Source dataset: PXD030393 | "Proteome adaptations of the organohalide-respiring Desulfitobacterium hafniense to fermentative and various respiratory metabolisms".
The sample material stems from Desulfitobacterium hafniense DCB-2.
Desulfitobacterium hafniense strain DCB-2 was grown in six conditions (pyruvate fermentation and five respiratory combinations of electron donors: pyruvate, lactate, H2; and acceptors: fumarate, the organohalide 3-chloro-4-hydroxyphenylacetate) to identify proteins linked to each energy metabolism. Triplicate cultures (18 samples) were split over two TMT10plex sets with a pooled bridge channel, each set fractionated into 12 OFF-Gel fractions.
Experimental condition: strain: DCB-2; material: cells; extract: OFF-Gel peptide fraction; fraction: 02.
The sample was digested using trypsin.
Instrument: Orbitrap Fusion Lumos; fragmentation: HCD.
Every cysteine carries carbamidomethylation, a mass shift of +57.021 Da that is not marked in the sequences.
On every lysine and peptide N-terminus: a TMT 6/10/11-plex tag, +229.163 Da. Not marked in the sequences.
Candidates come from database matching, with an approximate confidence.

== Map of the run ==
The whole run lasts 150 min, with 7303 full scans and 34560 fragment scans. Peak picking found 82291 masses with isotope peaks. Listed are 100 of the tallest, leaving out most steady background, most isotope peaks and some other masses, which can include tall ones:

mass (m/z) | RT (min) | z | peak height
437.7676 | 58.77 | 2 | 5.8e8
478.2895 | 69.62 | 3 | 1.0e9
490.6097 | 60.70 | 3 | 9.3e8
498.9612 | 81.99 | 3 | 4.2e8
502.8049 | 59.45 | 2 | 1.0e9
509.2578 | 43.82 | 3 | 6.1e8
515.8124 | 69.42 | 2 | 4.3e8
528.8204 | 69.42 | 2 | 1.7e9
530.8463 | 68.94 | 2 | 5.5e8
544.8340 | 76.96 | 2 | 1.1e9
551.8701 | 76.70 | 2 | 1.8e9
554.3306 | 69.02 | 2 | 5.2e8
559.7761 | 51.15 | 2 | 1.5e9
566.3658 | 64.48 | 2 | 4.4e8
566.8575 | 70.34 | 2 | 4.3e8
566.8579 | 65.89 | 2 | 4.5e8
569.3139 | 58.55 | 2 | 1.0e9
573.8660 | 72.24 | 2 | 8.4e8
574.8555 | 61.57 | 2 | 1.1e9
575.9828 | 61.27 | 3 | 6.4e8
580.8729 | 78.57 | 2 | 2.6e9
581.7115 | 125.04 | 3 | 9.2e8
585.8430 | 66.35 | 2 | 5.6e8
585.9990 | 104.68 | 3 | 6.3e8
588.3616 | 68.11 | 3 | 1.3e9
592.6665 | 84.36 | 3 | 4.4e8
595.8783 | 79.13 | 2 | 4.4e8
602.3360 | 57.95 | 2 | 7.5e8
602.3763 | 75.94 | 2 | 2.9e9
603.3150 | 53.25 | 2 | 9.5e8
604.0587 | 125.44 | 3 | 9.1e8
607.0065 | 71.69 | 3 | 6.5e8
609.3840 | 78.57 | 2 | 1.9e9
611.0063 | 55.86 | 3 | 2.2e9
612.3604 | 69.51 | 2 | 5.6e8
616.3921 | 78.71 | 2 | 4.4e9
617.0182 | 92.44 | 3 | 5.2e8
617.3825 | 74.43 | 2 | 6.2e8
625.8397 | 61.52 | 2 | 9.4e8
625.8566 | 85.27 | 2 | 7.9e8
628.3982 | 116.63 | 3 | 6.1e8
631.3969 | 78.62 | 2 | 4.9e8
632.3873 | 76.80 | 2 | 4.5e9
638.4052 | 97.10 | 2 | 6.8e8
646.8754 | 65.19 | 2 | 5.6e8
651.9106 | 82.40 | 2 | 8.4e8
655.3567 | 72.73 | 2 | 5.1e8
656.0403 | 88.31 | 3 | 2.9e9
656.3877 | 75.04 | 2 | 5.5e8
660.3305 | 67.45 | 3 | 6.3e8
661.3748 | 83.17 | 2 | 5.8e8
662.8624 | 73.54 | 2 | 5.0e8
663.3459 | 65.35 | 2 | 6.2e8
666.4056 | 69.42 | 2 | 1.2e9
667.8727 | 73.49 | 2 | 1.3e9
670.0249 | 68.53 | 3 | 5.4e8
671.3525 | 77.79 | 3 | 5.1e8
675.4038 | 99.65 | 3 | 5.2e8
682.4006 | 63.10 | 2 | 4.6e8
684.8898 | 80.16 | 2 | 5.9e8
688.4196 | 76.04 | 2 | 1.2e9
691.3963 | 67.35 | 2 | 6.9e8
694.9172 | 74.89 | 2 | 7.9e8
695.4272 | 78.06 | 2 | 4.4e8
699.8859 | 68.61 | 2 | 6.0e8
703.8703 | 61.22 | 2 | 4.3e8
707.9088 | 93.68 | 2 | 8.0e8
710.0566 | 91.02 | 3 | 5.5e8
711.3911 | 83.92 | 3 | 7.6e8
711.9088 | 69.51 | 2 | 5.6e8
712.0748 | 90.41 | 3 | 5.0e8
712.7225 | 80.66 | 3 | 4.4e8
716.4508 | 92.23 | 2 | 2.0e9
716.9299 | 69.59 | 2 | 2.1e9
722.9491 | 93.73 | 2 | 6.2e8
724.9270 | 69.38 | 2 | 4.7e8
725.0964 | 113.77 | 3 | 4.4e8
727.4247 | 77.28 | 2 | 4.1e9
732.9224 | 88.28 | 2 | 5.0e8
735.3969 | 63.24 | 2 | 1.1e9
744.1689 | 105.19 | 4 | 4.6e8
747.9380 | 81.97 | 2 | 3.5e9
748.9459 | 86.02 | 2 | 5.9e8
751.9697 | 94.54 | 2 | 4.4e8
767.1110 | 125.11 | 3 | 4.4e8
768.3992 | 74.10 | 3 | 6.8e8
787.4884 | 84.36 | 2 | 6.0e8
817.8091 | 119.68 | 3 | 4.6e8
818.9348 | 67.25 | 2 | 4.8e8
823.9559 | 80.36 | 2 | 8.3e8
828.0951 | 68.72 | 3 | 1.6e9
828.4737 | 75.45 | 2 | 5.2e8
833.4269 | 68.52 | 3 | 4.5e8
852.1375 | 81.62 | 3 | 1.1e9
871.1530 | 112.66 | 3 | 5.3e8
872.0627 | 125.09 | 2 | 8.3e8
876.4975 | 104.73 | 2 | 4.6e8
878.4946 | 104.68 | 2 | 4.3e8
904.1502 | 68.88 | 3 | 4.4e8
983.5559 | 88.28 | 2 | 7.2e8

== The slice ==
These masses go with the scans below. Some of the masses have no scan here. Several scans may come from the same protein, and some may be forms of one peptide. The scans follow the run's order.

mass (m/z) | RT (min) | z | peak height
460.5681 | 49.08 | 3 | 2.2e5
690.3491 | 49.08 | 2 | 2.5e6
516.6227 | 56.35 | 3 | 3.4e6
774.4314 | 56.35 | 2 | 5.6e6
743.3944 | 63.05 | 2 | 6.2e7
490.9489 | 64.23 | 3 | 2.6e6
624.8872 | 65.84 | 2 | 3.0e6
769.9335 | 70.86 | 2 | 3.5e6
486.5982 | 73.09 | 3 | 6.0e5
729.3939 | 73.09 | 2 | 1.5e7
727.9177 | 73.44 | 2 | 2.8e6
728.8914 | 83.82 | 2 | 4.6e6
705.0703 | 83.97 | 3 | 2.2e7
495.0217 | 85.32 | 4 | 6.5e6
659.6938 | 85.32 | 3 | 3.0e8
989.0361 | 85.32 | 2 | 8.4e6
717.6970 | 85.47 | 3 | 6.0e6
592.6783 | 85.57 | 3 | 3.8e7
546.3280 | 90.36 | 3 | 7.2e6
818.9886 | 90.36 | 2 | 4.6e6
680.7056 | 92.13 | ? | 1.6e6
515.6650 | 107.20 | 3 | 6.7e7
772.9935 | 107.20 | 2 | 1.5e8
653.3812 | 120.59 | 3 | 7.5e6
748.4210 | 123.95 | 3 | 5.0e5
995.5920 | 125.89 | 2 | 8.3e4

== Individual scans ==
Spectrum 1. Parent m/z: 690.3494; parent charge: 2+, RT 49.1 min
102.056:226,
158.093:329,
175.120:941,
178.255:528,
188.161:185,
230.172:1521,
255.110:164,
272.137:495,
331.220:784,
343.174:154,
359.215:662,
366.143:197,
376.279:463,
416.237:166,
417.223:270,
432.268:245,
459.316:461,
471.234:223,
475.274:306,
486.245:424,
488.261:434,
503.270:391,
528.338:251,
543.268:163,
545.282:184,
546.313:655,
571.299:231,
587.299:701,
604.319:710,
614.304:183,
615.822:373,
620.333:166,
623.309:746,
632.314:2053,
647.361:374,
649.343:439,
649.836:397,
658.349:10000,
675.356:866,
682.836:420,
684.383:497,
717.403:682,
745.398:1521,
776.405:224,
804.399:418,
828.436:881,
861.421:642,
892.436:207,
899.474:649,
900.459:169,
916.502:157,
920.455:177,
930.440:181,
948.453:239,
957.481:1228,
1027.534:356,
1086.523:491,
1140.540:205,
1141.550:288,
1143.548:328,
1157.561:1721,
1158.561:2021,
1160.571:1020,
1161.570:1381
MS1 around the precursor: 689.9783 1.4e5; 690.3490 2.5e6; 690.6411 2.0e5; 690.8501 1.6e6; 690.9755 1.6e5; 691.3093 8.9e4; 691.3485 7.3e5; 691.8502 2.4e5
Candidates: {"EGSELM[Oxidation]AQNR": "firm"}
Ions assigned: immonium E at 102.056 | y1-NH3+ at 158.093 | y1+ at 175.120 | whole tag at 230.172 | y2-NH3+ at 272.137 | a1+ at 331.220 | b1+ at 359.215 | b2+ at 416.237 | y3+ at 417.223 | y4-NH3+ at 471.234 | a3+ at 475.274 | y4+ at 488.261 | b3+ at 503.270 | y5-CH4SO+ at 571.299 | a4+ at 604.319 | b4-H2O+ at 614.304 | b4+ at 632.314 | p-CH4SO++ at 658.349 | y6-CH4SO+ at 684.383 | a5+ at 717.403 | b5+ at 745.398 | b6-CH4SO+ at 828.436 | b6+ at 892.436 | b7-CH4SO+ at 899.474 | y8-CH4SO+ at 900.459 | y9-CH4SO+ at 957.481 | b8-CH4SO+ at 1027.534

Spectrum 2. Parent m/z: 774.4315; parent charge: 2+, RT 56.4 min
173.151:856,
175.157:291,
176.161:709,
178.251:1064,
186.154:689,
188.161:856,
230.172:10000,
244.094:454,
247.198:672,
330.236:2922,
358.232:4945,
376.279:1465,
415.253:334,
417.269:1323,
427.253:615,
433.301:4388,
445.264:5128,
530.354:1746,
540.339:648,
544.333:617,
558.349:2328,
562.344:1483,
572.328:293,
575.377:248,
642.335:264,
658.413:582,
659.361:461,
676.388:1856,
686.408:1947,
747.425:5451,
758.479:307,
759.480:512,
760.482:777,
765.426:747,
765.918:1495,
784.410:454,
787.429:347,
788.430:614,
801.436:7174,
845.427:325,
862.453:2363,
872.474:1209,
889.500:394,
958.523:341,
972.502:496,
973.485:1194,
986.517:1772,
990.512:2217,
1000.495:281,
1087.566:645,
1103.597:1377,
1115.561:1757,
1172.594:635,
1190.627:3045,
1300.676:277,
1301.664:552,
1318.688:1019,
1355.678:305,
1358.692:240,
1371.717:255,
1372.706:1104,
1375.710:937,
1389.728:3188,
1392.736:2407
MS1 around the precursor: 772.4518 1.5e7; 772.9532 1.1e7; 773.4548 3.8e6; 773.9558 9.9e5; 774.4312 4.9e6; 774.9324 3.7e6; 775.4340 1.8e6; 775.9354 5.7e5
Candidates: {"QSIQDANEGK": "firm"}
Ions assigned: whole tag at 230.172 | internal-QD at 244.094 | a1+ at 330.236 | b1+ at 358.232 | y1+ at 376.279 | a2+ at 417.269 | b2-H2O+ at 427.253 | y2+ at 433.301 | b2+ at 445.264 | a3+ at 530.354 | b3-H2O+ at 540.339 | y3-H2O+ at 544.333 | b3+ at 558.349 | y3+ at 562.344 | a4+ at 658.413 | y4-NH3+ at 659.361 | y4+ at 676.388 | b4+ at 686.408 | y5+ at 747.425 | p-H2O++ at 765.426 | p-NH3++ at 765.918 | b5-NH3+ at 784.410 | b5+ at 801.436 | y6-NH3+ at 845.427 | y6+ at 862.453 | b6+ at 872.474 | a7+ at 958.523 | y7-H2O+ at 972.502 | y7-NH3+ at 973.485 | b7+ at 986.517 | y7+ at 990.512 | a8+ at 1087.566 | y8+ at 1103.597 | b8+ at 1115.561 | b9+ at 1172.594 | y9+ at 1190.627

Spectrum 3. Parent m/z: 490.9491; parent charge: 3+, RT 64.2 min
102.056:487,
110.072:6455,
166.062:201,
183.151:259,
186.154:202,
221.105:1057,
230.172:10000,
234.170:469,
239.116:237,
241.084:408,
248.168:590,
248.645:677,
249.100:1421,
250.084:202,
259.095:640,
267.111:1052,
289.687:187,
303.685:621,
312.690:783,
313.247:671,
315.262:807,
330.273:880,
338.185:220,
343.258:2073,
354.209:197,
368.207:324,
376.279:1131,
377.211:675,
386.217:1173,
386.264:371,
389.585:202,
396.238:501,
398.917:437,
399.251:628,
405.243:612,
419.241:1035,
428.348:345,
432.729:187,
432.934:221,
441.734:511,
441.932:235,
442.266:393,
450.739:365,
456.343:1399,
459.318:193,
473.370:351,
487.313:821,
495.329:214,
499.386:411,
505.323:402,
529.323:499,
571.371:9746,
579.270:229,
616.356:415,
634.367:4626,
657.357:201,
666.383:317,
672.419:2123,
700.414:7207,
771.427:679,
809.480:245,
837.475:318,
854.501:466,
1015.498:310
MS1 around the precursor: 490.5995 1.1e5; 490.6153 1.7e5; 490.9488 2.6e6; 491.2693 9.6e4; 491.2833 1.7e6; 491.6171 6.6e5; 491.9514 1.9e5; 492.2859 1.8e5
Candidates: {"LIDEHKEE": "firm"}
Ions assigned: immonium E at 102.056 | immonium H at 110.072 | whole tag at 230.172 | internal-EH-CO at 239.116 | internal-EH-H2O at 249.100 | y2-H2O+ at 259.095 | internal-EH at 267.111 | a1+ at 315.262 | b1+ at 343.258 | y4-H2O++ at 377.211 | y4++ at 386.217 | b5++ at 419.241 | a2+ at 428.348 | y5-H2O++ at 441.734 | y5++ at 450.739 | b2+ at 456.343 | internal-KE-CO at 459.318 | internal-KE at 487.313 | internal-HK at 495.329 | b3+ at 571.371 | y3-H2O+ at 616.356 | y3+ at 634.367 | a4+ at 672.419 | b4+ at 700.414 | y4+ at 771.427 | a5+ at 809.480 | b5+ at 837.475 | y6+ at 1015.498

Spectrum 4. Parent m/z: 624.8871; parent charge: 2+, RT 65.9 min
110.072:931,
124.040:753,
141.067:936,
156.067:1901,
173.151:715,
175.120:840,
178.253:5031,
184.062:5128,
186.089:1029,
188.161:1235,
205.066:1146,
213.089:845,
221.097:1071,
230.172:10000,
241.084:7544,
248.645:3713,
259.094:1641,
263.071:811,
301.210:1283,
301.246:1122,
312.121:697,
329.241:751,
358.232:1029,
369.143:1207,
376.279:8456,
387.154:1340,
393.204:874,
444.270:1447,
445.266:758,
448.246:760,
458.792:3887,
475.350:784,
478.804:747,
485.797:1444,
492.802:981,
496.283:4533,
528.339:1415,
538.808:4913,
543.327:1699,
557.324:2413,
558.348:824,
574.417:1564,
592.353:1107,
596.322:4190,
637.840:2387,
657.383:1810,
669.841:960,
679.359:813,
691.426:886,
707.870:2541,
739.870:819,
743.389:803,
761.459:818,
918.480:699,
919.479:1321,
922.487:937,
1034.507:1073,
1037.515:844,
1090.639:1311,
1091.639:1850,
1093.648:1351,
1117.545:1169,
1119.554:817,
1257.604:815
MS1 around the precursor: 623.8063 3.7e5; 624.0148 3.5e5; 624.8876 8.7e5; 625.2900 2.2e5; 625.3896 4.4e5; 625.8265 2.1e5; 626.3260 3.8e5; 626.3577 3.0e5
Candidates: {"QSLVSEK": "good"}
Ions assigned: whole tag at 230.172 | b1+ at 358.232 | y1+ at 376.279 | b2+ at 445.266 | b3+ at 558.348 | y3+ at 592.353 | y4+ at 691.426

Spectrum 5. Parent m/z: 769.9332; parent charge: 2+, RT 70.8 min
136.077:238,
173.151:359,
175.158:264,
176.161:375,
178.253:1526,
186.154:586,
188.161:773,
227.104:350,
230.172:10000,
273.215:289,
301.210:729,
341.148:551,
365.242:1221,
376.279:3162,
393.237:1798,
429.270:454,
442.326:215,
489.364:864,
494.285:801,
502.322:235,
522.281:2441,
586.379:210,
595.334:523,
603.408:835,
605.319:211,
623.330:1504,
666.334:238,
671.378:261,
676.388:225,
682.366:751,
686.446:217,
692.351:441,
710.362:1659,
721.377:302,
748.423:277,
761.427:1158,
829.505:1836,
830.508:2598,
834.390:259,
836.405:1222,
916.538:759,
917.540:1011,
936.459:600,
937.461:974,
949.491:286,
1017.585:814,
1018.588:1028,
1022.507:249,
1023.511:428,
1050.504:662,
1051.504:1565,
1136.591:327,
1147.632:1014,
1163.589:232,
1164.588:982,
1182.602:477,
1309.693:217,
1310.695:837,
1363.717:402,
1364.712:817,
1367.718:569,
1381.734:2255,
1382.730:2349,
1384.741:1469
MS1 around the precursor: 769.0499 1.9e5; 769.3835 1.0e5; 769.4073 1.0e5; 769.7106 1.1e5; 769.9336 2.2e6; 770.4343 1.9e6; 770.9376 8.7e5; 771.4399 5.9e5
Candidates: {"YQ[Deamidated]TSPENLK": "firm"}
Ions assigned: immonium Y at 136.077 | whole tag at 230.172 | internal-PEN at 341.148 | a1+ at 365.242 | y1+ at 376.279 | b1+ at 393.237 | y2+ at 489.364 | a2+ at 494.285 | b2+ at 522.281 | y3-NH3+ at 586.379 | a3+ at 595.334 | y3+ at 603.408 | b3-H2O+ at 605.319 | b3+ at 623.330 | a4+ at 682.366 | b4-H2O+ at 692.351 | b4+ at 710.362 | p-NH3++ at 761.427 | y5+ at 829.505 | y6+ at 916.538 | b6+ at 936.459 | y7+ at 1017.585 | y7+ isotope at 1018.588 | a7+ at 1022.507 | b7+ at 1050.504 | b8+ at 1163.589

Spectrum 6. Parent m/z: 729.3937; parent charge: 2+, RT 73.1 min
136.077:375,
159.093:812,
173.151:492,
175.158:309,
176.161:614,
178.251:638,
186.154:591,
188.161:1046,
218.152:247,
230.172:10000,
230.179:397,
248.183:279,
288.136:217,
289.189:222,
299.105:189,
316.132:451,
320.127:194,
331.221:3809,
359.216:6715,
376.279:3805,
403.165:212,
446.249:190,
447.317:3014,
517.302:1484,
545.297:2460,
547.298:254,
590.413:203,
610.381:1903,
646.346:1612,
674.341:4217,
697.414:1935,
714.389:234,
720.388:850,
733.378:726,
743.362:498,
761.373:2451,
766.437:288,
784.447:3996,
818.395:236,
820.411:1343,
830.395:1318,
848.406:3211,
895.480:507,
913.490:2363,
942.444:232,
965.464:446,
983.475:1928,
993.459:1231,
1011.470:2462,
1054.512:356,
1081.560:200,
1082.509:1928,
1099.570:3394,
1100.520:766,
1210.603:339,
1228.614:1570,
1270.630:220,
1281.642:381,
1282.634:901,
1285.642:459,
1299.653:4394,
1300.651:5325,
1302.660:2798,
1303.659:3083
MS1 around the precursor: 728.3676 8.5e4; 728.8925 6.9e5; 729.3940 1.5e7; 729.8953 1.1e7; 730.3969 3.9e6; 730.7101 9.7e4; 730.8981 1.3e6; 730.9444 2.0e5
Candidates: {"EWESSYAK": "firm"}
Ions assigned: immonium Y at 136.077 | immonium W at 159.093 | whole tag at 230.172 | internal-WE-CO at 288.136 | internal-WE at 316.132 | a1+ at 331.221 | b1+ at 359.216 | y1+ at 376.279 | internal-WES at 403.165 | y2+ at 447.317 | a2+ at 517.302 | b2+ at 545.297 | y3+ at 610.381 | a3+ at 646.346 | b3+ at 674.341 | y4+ at 697.414 | p-H2O++ at 720.388 | a4+ at 733.378 | b4-H2O+ at 743.362 | b4+ at 761.373 | y5-H2O+ at 766.437 | y5+ at 784.447 | a5+ at 820.411 | b5-H2O+ at 830.395 | b5+ at 848.406 | y6-H2O+ at 895.480 | y6+ at 913.490 | a6+ at 983.475 | b6-H2O+ at 993.459 | b6+ at 1011.470 | a7+ at 1054.512 | y7-H2O+ at 1081.560 | b7+ at 1082.509 | y7+ at 1099.570

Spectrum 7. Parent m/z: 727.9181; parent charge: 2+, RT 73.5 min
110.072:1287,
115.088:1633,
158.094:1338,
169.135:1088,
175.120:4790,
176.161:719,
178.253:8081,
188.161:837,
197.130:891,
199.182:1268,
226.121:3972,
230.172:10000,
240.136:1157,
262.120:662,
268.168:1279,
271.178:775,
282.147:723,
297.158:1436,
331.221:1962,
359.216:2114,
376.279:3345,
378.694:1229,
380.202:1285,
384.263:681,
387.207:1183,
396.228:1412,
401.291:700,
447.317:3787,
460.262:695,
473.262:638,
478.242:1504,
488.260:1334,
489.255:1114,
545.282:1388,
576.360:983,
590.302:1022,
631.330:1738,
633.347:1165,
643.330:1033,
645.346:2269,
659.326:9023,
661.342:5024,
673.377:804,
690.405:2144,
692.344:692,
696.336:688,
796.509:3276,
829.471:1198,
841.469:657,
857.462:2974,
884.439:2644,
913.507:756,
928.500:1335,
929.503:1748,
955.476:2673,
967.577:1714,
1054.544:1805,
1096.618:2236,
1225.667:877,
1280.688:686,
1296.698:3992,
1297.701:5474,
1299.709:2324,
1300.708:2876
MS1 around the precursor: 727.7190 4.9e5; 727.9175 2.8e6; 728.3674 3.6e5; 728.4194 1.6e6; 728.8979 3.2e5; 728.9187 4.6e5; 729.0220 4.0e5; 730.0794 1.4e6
Candidates: {"EEGNPQAVLIR": "firm"}
Ions assigned: y1-NH3+ at 158.094 | y1+ at 175.120 | whole tag at 230.172 | y2-NH3+ at 271.178 | internal-PQA at 297.158 | a1+ at 331.221 | b1+ at 359.216 | y3-NH3+ at 384.263 | internal-PQAV at 396.228 | y3+ at 401.291 | a2+ at 460.262 | b2+ at 488.260 | b3+ at 545.282 | a4+ at 631.330 | b4+ at 659.326 | y7+ at 796.509 | b6+ at 884.439 | b7+ at 955.476 | y9+ at 967.577 | b8+ at 1054.544 | y10+ at 1096.618

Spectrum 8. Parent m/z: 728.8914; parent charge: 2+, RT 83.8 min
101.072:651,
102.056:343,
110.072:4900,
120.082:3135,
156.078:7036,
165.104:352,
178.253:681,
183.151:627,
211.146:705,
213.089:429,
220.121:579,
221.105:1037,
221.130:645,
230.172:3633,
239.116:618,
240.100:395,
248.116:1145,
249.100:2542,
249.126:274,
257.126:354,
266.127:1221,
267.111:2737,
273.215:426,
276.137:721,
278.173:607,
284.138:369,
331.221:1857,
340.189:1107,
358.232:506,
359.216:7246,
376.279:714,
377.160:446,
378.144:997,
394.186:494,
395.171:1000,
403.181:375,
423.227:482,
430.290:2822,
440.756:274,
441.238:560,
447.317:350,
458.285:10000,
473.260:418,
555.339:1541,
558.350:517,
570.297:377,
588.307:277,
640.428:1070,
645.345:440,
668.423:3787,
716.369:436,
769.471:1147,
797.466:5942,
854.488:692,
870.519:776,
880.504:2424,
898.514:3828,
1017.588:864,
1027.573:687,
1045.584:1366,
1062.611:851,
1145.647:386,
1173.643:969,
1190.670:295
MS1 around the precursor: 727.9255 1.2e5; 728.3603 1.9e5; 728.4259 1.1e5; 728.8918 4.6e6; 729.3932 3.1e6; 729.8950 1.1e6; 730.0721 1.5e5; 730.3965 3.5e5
Candidates: {"EVPLETFQQH": "firm"}
Ions assigned: immonium Q at 101.072 | immonium E at 102.056 | immonium H at 110.072 | immonium F at 120.082 | y1+ at 156.078 | internal-PL-CO at 183.151 | internal-PL at 211.146 | internal-TF-CO at 221.130 | whole tag at 230.172 | internal-TF at 249.126 | internal-QQ at 257.126 | y2-H2O+ at 266.127 | y2-NH3+ at 267.111 | internal-FQ at 276.137 | y2+ at 284.138 | a1+ at 331.221 | internal-PLE at 340.189 | b1+ at 359.216 | y3-H2O+ at 394.186 | y3-NH3+ at 395.171 | a2+ at 430.290 | internal-PLET at 441.238 | b2+ at 458.285 | b3+ at 555.339 | internal-PLETF at 588.307 | a4+ at 640.428 | b4+ at 668.423 | internal-PLETFQ at 716.369 | a5+ at 769.471 | b5+ at 797.466 | a6+ at 870.519 | b6-H2O+ at 880.504 | b6+ at 898.514 | a7+ at 1017.588 | b7-H2O+ at 1027.573 | b7+ at 1045.584 | a8+ at 1145.647 | b8+ at 1173.643

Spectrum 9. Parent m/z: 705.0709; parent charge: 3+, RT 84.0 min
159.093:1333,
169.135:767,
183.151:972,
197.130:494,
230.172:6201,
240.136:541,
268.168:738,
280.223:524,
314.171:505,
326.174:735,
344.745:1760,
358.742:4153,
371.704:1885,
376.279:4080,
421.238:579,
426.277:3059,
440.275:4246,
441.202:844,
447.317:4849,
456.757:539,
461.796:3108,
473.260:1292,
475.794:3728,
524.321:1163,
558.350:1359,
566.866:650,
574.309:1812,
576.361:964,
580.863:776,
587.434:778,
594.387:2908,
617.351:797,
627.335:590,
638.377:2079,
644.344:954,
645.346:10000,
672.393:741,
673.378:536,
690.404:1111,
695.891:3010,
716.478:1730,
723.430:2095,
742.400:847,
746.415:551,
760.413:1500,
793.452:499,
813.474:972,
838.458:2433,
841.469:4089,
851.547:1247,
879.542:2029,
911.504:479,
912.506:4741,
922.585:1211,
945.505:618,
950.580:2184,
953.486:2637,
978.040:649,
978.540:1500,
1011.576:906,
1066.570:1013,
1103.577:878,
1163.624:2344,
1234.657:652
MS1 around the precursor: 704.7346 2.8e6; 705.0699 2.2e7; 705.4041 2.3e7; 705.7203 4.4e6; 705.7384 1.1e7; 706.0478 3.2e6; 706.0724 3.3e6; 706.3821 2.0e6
Candidates: {"KEYAPLDDEFAK": "firm"}
Ions assigned: whole tag at 230.172 | internal-PLD at 326.174 | b2++ at 358.742 | y1+ at 376.279 | b3++ at 440.275 | internal-PLDD at 441.202 | y2+ at 447.317 | b4++ at 475.794 | b5++ at 524.321 | b6++ at 580.863 | b1+ at 587.434 | y3+ at 594.387 | b7++ at 638.377 | b8++ at 695.891 | b2+ at 716.478 | y4+ at 723.430 | b9++ at 760.413 | y5+ at 838.458 | a3+ at 851.547 | b3+ at 879.542 | a4+ at 922.585 | b4+ at 950.580 | y6+ at 953.486 | y7+ at 1066.570 | y8+ at 1163.624 | y9+ at 1234.657

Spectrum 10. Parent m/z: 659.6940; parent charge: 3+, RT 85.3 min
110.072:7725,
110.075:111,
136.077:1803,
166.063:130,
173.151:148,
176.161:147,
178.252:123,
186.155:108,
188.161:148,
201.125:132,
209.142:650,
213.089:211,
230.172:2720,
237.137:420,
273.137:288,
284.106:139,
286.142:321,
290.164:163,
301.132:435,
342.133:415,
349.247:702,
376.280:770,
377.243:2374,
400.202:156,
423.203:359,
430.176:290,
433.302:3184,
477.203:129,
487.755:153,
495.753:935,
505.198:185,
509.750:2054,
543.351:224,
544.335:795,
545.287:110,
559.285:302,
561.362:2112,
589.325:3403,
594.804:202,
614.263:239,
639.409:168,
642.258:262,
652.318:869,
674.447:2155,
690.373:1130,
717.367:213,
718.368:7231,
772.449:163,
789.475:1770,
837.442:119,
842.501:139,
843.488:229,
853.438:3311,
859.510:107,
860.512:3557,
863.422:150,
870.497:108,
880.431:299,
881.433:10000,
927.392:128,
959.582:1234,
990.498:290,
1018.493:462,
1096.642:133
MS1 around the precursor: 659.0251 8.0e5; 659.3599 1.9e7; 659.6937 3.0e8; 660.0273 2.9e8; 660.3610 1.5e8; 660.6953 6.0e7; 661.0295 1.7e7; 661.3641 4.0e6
Candidates: {"FPDEYHVADLQGK": "firm"}
Ions assigned: immonium H at 110.072 | immonium Y at 136.077 | internal-HV-CO at 209.142 | internal-PD at 213.089 | whole tag at 230.172 | internal-HV at 237.137 | internal-YH-CO at 273.137 | internal-VAD at 286.142 | internal-YH at 301.132 | internal-PDE at 342.133 | a1+ at 349.247 | y1+ at 376.280 | b1+ at 377.243 | internal-YHV at 400.202 | internal-HVAD at 423.203 | internal-EYH at 430.176 | y2+ at 433.302 | internal-PDEY at 505.198 | b6++ at 509.750 | y3-H2O+ at 543.351 | y3-NH3+ at 544.335 | b7++ at 559.285 | y3+ at 561.362 | b3+ at 589.325 | b8++ at 594.804 | internal-PDEYH at 642.258 | b9++ at 652.318 | y4+ at 674.447 | a4+ at 690.373 | b4+ at 718.368 | y5-NH3+ at 772.449 | y5+ at 789.475 | y6-H2O+ at 842.501 | y6-NH3+ at 843.488 | a5+ at 853.438 | y6+ at 860.512 | b5-H2O+ at 863.422 | b5+ at 881.433 | y7+ at 959.582 | a6+ at 990.498 | b6+ at 1018.493 | y8+ at 1096.642

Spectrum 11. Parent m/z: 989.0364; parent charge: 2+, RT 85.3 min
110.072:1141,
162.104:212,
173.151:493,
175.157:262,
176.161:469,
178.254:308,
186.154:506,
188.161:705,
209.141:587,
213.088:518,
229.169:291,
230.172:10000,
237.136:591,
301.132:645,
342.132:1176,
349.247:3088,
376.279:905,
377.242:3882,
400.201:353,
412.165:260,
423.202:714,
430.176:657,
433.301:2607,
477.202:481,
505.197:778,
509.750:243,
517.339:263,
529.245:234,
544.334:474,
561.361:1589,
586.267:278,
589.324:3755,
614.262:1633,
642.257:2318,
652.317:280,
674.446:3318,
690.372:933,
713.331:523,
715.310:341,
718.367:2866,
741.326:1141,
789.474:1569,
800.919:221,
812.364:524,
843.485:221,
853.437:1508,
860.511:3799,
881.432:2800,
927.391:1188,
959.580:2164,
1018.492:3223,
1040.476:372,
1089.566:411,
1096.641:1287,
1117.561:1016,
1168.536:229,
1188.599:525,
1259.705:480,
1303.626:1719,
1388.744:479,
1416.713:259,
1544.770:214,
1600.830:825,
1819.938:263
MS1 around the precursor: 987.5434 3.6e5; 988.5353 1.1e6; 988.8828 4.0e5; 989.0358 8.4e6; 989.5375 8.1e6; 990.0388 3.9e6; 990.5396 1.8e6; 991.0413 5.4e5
Same neutral mass as scan 10, at another charge and at about the same time. Recurring here: that scan's y1+, y2+, y3+, y4+, y5+, y6+, y7+ and y8+.
Candidates: {"FPDEYHVADLQGK": "firm"}
Ions assigned: immonium H at 110.072 | internal-HV-CO at 209.141 | internal-PD at 213.088 | whole tag at 230.172 | internal-HV at 237.136 | internal-YH at 301.132 | internal-PDE at 342.132 | a1+ at 349.247 | y1+ at 376.279 | b1+ at 377.242 | internal-YHV at 400.201 | internal-EYH-H2O at 412.165 | internal-HVAD at 423.202 | internal-EYH at 430.176 | y2+ at 433.301 | internal-PDEY at 505.197 | b6++ at 509.750 | internal-EYHV at 529.245 | y3-NH3+ at 544.334 | y3+ at 561.361 | b3+ at 589.324 | internal-PDEYH at 642.257 | b9++ at 652.317 | y4+ at 674.446 | a4+ at 690.372 | b4+ at 718.367 | internal-PDEYHV at 741.326 | y5+ at 789.474 | y12++ at 800.919 | y6-NH3+ at 843.485 | a5+ at 853.437 | y6+ at 860.511 | b5+ at 881.432 | y7+ at 959.580 | b6+ at 1018.492 | a7+ at 1089.566 | y8+ at 1096.641 | b7+ at 1117.561 | b8+ at 1188.599 | y9+ at 1259.705 | b9+ at 1303.626 | y10+ at 1388.744 | b10+ at 1416.713 | b11+ at 1544.770 | y12+ at 1600.830

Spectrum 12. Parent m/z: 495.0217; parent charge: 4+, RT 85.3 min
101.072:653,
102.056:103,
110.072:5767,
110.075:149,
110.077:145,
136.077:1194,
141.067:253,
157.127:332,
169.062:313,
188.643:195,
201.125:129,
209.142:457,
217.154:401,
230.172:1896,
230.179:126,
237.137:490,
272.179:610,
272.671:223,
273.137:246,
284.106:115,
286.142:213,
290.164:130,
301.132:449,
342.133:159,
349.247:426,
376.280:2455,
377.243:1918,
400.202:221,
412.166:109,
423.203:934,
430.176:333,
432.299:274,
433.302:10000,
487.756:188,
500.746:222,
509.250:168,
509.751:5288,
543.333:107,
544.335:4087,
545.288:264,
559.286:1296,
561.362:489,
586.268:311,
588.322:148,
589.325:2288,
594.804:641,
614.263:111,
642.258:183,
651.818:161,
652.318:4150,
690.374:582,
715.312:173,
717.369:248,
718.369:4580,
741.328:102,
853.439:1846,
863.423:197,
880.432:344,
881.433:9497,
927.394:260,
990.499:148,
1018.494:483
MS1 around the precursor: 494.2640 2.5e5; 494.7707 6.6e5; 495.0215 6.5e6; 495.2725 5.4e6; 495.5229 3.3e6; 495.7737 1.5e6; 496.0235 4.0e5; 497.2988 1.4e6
The same neutral mass as scan 11, in a different charge state and at about the same time. The peaks in common include scan 11's b4+, b5+, b6+, b6++, b9++, y1+, y2+ and y3+.
Candidates: {"FPDEYHVADLQGK": "firm"}
Ions assigned: immonium Q at 101.072 | immonium E at 102.056 | immonium H at 110.072 | immonium Y at 136.077 | y1++ at 188.643 | internal-HV-CO at 209.142 | y2++ at 217.154 | whole tag at 230.172 | internal-HV at 237.137 | y3-NH3++ at 272.671 | internal-YH-CO at 273.137 | internal-VAD at 286.142 | internal-YH at 301.132 | internal-PDE at 342.133 | a1+ at 349.247 | y1+ at 376.280 | b1+ at 377.243 | internal-YHV at 400.202 | internal-EYH-H2O at 412.166 | internal-HVAD at 423.203 | internal-EYH at 430.176 | y2+ at 433.302 | b6-H2O++ at 500.746 | b6++ at 509.751 | y3-NH3+ at 544.335 | b7++ at 559.286 | y3+ at 561.362 | b3+ at 589.325 | b8++ at 594.804 | internal-PDEYH at 642.258 | b9++ at 652.318 | a4+ at 690.374 | b4+ at 718.369 | internal-PDEYHV at 741.328 | a5+ at 853.439 | b5-H2O+ at 863.423 | b5+ at 881.433 | a6+ at 990.499 | b6+ at 1018.494

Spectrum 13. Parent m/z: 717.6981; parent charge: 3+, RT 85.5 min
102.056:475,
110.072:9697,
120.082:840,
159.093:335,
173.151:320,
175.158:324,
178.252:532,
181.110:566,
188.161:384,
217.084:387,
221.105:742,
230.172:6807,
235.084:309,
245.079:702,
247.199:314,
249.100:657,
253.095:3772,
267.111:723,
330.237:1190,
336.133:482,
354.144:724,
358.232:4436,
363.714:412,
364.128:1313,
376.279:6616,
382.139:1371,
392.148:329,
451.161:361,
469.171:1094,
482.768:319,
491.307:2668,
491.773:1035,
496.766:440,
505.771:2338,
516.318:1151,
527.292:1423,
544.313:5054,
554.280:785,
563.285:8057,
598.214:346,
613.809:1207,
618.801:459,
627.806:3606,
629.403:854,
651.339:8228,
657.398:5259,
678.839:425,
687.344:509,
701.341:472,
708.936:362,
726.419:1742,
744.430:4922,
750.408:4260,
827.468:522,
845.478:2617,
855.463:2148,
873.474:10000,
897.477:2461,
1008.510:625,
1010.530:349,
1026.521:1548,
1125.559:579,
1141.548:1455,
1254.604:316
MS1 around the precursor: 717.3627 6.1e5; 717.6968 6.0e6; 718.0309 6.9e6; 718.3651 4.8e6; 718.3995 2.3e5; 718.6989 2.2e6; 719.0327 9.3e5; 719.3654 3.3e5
Candidates: {"QWLSEHDEFVCDK": "firm"}
Ions assigned: immonium E at 102.056 | immonium H at 110.072 | immonium F at 120.082 | immonium W at 159.093 | internal-SE at 217.084 | whole tag at 230.172 | internal-DE at 245.079 | internal-EH-H2O at 249.100 | internal-HD at 253.095 | internal-EH at 267.111 | a1+ at 330.237 | internal-SEH-H2O at 336.133 | internal-SEH at 354.144 | b1+ at 358.232 | internal-EHD-H2O at 364.128 | y1+ at 376.279 | internal-EHD at 382.139 | internal-DEF at 392.148 | internal-SEHD at 469.171 | y2+ at 491.307 | b6-H2O++ at 496.766 | b6++ at 505.771 | a2+ at 516.318 | b2+ at 544.313 | b7-H2O++ at 554.280 | b7++ at 563.285 | b8-H2O++ at 618.801 | b8++ at 627.806 | a3+ at 629.403 | y3+ at 651.339 | b3+ at 657.398 | b9++ at 701.341 | b4-H2O+ at 726.419 | b4+ at 744.430 | y4+ at 750.408 | a5+ at 845.478 | b5-H2O+ at 855.463 | b5+ at 873.474 | y5+ at 897.477 | y6-H2O+ at 1008.510 | b6+ at 1010.530 | y6+ at 1026.521 | b7+ at 1125.559 | y7+ at 1141.548 | b8+ at 1254.604

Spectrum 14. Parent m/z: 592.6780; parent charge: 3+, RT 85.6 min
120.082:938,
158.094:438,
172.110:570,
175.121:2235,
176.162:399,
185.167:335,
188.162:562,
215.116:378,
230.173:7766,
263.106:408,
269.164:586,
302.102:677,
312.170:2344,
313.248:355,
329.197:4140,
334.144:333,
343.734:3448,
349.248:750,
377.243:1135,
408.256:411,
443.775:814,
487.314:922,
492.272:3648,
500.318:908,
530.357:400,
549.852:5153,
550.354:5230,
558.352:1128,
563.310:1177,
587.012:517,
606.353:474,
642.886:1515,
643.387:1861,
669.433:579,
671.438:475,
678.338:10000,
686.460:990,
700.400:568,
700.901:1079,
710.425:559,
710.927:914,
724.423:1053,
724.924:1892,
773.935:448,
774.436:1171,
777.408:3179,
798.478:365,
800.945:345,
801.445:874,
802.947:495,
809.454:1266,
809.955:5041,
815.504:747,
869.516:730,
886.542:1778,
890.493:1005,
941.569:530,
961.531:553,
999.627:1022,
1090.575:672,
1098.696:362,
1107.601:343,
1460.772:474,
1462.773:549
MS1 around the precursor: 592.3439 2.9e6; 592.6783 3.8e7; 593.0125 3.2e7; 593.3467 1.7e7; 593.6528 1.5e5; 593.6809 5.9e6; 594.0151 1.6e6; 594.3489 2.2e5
Candidates: {"FDADVLAEKPGR": "firm"}
Ions assigned: immonium F at 120.082 | y1-NH3+ at 158.094 | y1+ at 175.121 | y2-NH3+ at 215.116 | whole tag at 230.173 | internal-DAD at 302.102 | y3-NH3+ at 312.170 | y3+ at 329.197 | y4++ at 343.734 | a1+ at 349.248 | b1+ at 377.243 | y5++ at 408.256 | y6++ at 443.775 | internal-EK at 487.314 | b2+ at 492.272 | y7++ at 500.318 | y8++ at 549.852 | y8++ isotope at 550.354 | internal-AEK at 558.352 | b3+ at 563.310 | y10++ at 642.886 | y10++ isotope at 643.387 | y4-NH3+ at 669.433 | internal-LAEK at 671.438 | b4+ at 678.338 | y4+ at 686.460 | y11++ at 700.400 | b9++ at 724.423 | b5+ at 777.408 | y5-NH3+ at 798.478 | y5+ at 815.504 | y6-NH3+ at 869.516 | y6+ at 886.542 | b6+ at 890.493 | b7+ at 961.531 | y7+ at 999.627 | b8+ at 1090.575 | y8+ at 1098.696

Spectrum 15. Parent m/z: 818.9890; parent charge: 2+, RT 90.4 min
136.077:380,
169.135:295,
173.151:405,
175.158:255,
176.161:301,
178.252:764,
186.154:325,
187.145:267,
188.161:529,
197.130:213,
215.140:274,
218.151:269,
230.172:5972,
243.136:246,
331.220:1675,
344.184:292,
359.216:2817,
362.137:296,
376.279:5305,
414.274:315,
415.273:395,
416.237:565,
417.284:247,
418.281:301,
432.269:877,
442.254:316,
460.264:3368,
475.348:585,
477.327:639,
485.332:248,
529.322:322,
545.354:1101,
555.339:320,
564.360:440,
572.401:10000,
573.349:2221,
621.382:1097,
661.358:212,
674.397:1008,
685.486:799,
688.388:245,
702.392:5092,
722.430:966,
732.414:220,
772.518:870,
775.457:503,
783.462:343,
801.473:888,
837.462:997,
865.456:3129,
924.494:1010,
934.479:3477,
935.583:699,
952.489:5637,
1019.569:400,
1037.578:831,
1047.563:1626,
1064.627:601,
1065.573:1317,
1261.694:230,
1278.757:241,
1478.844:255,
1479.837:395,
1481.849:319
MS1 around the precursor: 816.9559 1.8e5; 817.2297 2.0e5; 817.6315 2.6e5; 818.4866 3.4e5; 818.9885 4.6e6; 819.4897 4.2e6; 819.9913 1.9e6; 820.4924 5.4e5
Candidates: {"ETIEYSIPVK": "firm"}
Ions assigned: immonium Y at 136.077 | internal-PV-CO at 169.135 | internal-TI-CO at 187.145 | internal-PV at 197.130 | internal-TI at 215.140 | whole tag at 230.172 | internal-IE at 243.136 | a1+ at 331.220 | internal-TIE at 344.184 | b1+ at 359.216 | y1+ at 376.279 | a2+ at 432.269 | b2-H2O+ at 442.254 | b2+ at 460.264 | y2+ at 475.348 | a3+ at 545.354 | b3-H2O+ at 555.339 | y3+ at 572.401 | b3+ at 573.349 | a4+ at 674.397 | y4+ at 685.486 | b4+ at 702.392 | y5+ at 772.518 | a5+ at 837.462 | b5+ at 865.456 | a6+ at 924.494 | b6-H2O+ at 934.479 | y6+ at 935.583 | b6+ at 952.489 | a7+ at 1037.578 | b7-H2O+ at 1047.563 | y7+ at 1064.627 | b7+ at 1065.573 | b9+ at 1261.694 | y9+ at 1278.757

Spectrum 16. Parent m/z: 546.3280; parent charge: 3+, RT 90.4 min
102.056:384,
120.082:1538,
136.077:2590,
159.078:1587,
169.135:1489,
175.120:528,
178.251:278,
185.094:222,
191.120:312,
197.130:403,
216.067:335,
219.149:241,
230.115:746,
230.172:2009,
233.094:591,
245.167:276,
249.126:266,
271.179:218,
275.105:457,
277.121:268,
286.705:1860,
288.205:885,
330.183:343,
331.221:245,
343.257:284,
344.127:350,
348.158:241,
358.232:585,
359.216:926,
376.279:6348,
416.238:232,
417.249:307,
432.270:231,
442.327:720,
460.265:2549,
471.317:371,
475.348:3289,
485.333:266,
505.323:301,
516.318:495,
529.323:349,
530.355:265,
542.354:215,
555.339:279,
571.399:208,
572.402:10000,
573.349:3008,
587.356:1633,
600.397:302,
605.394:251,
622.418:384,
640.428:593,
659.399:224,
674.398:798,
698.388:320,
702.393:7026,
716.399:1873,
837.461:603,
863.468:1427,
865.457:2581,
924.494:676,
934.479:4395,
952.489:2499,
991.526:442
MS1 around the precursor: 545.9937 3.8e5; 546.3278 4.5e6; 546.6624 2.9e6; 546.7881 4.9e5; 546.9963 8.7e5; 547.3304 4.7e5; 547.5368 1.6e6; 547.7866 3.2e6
The same neutral mass as scan 15, in a different charge state and at about the same time. Recurring here: that scan's b2+, b3+, b4+, b5+, b6+, y1+, y2+ and y3+.
Candidates: {"ETIEYSIPVK": "firm"}
Ions assigned: immonium E at 102.056 | immonium Y at 136.077 | internal-PV-CO at 169.135 | internal-PV at 197.130 | whole tag at 230.172 | y3++ at 286.705 | a1+ at 331.221 | b1+ at 359.216 | y1+ at 376.279 | a2+ at 432.270 | b2+ at 460.265 | y2+ at 475.348 | b3-H2O+ at 555.339 | y3+ at 572.402 | b3+ at 573.349 | a4+ at 674.398 | b4+ at 702.393 | a5+ at 837.461 | b5+ at 865.457 | a6+ at 924.494 | b6-H2O+ at 934.479 | b6+ at 952.489

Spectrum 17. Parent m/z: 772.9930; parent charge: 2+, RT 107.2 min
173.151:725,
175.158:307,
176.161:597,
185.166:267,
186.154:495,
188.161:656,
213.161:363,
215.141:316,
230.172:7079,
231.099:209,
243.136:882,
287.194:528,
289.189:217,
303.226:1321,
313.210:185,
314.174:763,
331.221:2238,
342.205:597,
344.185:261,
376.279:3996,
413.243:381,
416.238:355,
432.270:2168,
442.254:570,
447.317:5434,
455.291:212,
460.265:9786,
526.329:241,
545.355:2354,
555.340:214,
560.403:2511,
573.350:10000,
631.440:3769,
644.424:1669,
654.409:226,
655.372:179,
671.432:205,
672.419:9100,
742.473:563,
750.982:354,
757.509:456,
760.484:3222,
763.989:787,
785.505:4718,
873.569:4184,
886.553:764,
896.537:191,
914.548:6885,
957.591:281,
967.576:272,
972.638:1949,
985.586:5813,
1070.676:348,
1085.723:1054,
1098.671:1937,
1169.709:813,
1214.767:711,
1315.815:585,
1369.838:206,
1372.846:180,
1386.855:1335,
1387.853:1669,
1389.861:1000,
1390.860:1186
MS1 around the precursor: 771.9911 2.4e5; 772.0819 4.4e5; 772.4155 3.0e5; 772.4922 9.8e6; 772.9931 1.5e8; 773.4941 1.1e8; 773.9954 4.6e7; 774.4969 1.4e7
Candidates: {"TELVLEAIAK": "firm"}
Ions assigned: internal-LV-CO at 185.166 | internal-LV at 213.161 | internal-EL-CO at 215.141 | whole tag at 230.172 | internal-EL at 243.136 | a1+ at 303.226 | internal-LEA at 314.174 | b1+ at 331.221 | internal-ELV at 342.205 | y1+ at 376.279 | internal-VLEA at 413.243 | a2+ at 432.270 | b2-H2O+ at 442.254 | y2+ at 447.317 | internal-ELVL at 455.291 | b2+ at 460.265 | a3+ at 545.355 | b3-H2O+ at 555.340 | y3+ at 560.403 | b3+ at 573.350 | y4+ at 631.440 | a4+ at 644.424 | b4-H2O+ at 654.409 | b4+ at 672.419 | y5-H2O+ at 742.473 | a5+ at 757.509 | y5+ at 760.484 | p-H2O++ at 763.989 | b5+ at 785.505 | y6+ at 873.569 | a6+ at 886.553 | b6-H2O+ at 896.537 | b6+ at 914.548 | a7+ at 957.591 | b7-H2O+ at 967.576 | y7+ at 972.638 | b7+ at 985.586 | a8+ at 1070.676 | y8+ at 1085.723 | b8+ at 1098.671 | b9+ at 1169.709 | y9+ at 1214.767

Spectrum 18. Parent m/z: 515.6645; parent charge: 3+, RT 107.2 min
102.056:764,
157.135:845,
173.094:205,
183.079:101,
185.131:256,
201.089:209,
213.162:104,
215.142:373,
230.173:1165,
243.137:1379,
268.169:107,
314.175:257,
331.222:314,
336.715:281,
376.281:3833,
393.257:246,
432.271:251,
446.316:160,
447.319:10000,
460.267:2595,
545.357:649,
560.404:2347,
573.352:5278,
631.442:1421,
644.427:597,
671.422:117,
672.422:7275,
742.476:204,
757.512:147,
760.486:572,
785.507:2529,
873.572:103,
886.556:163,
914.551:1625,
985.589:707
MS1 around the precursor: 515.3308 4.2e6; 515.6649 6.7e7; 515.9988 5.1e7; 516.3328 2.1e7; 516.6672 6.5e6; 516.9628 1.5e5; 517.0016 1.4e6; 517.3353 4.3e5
Same neutral mass as scan 17, in a different charge state and at about the same time. The peaks in common include scan 17's b6+, b7+, y1+, y2+, y3+, y4+, y5+ and y6+.
Candidates: {"TELVLEAIAK": "firm"}
Ions assigned: immonium E at 102.056 | internal-AI-CO at 157.135 | internal-EA-CO at 173.094 | internal-EA-H2O at 183.079 | internal-AI at 185.131 | internal-EA at 201.089 | internal-LV at 213.162 | internal-EL-CO at 215.142 | whole tag at 230.173 | internal-EL at 243.137 | internal-LEA at 314.175 | b1+ at 331.222 | y1+ at 376.281 | a2+ at 432.271 | y2+ at 447.319 | b2+ at 460.267 | a3+ at 545.357 | y3+ at 560.404 | b3+ at 573.352 | y4+ at 631.442 | a4+ at 644.427 | b4+ at 672.422 | y5-H2O+ at 742.476 | a5+ at 757.512 | y5+ at 760.486 | b5+ at 785.507 | y6+ at 873.572 | a6+ at 886.556 | b6+ at 914.551 | b7+ at 985.589

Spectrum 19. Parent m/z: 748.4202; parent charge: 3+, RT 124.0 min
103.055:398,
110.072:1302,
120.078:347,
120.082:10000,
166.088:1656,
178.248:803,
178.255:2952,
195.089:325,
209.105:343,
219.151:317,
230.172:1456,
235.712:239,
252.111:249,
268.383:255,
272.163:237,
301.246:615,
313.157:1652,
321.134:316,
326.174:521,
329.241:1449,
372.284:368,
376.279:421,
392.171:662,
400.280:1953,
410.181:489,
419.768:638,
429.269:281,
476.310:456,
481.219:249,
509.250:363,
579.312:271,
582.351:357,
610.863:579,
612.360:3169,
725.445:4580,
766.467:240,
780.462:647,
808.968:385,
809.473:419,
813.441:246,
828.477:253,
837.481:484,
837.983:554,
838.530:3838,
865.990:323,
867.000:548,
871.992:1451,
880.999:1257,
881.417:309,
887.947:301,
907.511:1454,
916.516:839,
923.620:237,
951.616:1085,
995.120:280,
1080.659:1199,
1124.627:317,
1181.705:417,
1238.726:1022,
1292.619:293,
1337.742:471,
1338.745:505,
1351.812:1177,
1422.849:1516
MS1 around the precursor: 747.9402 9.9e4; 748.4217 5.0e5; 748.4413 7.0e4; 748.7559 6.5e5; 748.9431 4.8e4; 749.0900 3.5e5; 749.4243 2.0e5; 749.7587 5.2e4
Candidates: {"VAPDLIIETGIAHGGSAVFF": "firm"}
Ions assigned: immonium H at 110.072 | immonium F at 120.082 | y1+ at 166.088 | internal-HG at 195.089 | internal-AH at 209.105 | whole tag at 230.172 | internal-HGG at 252.111 | internal-TGI at 272.163 | a1+ at 301.246 | y2+ at 313.157 | internal-PDL at 326.174 | b1+ at 329.241 | a2+ at 372.284 | b2+ at 400.280 | b4+ at 612.360 | b5+ at 725.445 | b13++ at 780.462 | b14++ at 808.968 | b14++ isotope at 809.473 | b15-H2O++ at 828.477 | b15++ at 837.481 | b15++ isotope at 837.983 | b6+ at 838.530 | b16-H2O++ at 871.992 | b16++ at 880.999 | b17-H2O++ at 907.511 | b17++ at 916.516 | a7+ at 923.620 | b7+ at 951.616 | b8+ at 1080.659 | b9+ at 1181.705 | b10+ at 1238.726 | b11+ at 1351.812 | b12+ at 1422.849

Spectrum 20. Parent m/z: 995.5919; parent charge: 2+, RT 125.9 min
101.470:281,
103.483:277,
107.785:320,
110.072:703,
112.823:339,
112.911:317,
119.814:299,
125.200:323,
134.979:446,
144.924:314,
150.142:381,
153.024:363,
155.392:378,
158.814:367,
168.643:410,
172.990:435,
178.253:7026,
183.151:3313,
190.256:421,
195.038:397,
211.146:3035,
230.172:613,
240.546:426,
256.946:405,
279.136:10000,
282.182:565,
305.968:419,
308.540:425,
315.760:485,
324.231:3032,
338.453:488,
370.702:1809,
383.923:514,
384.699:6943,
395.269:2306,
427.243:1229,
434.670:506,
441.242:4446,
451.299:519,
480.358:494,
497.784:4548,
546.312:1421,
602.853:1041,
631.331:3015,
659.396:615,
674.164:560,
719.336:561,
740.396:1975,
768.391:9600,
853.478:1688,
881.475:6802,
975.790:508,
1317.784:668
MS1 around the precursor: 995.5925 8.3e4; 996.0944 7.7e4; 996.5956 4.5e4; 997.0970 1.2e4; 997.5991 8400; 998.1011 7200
Candidates: {"AESNHIIPILALPLPY": "fair"}
Ions assigned: immonium H at 110.072 | whole tag at 230.172 | y2+ at 279.136 | internal-ALP at 282.182 | internal-IIP at 324.231 | internal-PILA at 395.269 | b8++ at 546.312 | b9++ at 602.853 | b4+ at 631.331 | b10++ at 659.396 | a5+ at 740.396 | b5+ at 768.391 | a6+ at 853.478 | b6+ at 881.475 | b10+ at 1317.784

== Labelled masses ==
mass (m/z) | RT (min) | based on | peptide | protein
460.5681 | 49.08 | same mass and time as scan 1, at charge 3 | EGSELM[Oxidation]AQNR | DSY3705
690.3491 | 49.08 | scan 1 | EGSELM[Oxidation]AQNR | DSY3705
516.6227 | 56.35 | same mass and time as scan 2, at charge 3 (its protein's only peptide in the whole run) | QSIQDANEGK | Addiction module antitoxin, RelB/DinJ family (B8FRE7) (rests on one peptide)
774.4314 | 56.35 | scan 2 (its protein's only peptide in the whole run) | QSIQDANEGK | Addiction module antitoxin, RelB/DinJ family (B8FRE7) (rests on one peptide)
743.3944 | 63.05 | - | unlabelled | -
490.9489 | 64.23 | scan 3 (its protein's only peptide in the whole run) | LIDEHKEE | Transcriptional repressor, CopY family (B8FRZ6) (rests on one peptide)
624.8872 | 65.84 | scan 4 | QSLVSEK | tig1
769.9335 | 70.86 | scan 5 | YQ[Deamidated]TSPENLK | tig1
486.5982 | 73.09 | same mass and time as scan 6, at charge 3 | EWESSYAK | Lipolytic protein G-D-S-L family (B8FVL4)
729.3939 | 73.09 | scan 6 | EWESSYAK | Lipolytic protein G-D-S-L family (B8FVL4)
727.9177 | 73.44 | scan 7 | EEGNPQAVLIR | DSY3705
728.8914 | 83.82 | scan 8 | EVPLETFQQH | Lipolytic protein G-D-S-L family (B8FVL4)
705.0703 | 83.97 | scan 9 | KEYAPLDDEFAK | tig1
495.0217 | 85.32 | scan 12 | FPDEYHVADLQGK | tig1
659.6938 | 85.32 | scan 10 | FPDEYHVADLQGK | tig1
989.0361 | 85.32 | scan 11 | FPDEYHVADLQGK | tig1
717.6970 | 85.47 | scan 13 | QWLSEHDEFVCDK | Cephalosporin hydroxylase (B8FTV0)
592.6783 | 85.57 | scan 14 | FDADVLAEKPGR | Lipolytic protein G-D-S-L family (B8FVL4)
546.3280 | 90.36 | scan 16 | ETIEYSIPVK | Prokaryotic membrane lipoprotein lipid attachment site profile (B8G0U2)
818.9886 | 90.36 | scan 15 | ETIEYSIPVK | Prokaryotic membrane lipoprotein lipid attachment site profile (B8G0U2)
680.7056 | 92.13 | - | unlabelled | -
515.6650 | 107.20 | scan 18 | TELVLEAIAK | tig1
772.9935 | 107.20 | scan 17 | TELVLEAIAK | tig1
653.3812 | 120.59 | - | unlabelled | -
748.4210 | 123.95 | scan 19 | VAPDLIIETGIAHGGSAVFF | Cephalosporin hydroxylase (B8FTV0)
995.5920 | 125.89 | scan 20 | AESNHIIPILALPLPY (uncertain) | Lipolytic protein G-D-S-L family (B8FVL4), if the peptide is right

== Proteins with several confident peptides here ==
- Scans 1 and 7: 2 peptides of Putative 3-methyladenine DNA glycosylase (DSY3705, Q24R48). These scans cover residues 91-101 and 107-116 of its 203 residues.
- Scans 4, 5, 9, 10, 11, 12, 17 and 18: 5 peptides of Trigger factor 1 (tig1, Q24SJ8). These scans cover residues 219-231, 245-256, 358-367, 389-397 and 411-417 of its 426 residues.
- Scans 6, 8 and 14: 3 peptides of Lipolytic protein G-D-S-L family (Dhaf_4411, B8FVL4). These scans cover residues 104-115, 128-137 and 172-179 of its 228 residues. Scan 20 may belong here too.
- Scans 13 and 19: 2 peptides of Cephalosporin hydroxylase (Dhaf_4184, B8FTV0). These scans cover residues 69-88 and 218-230 of its 250 residues.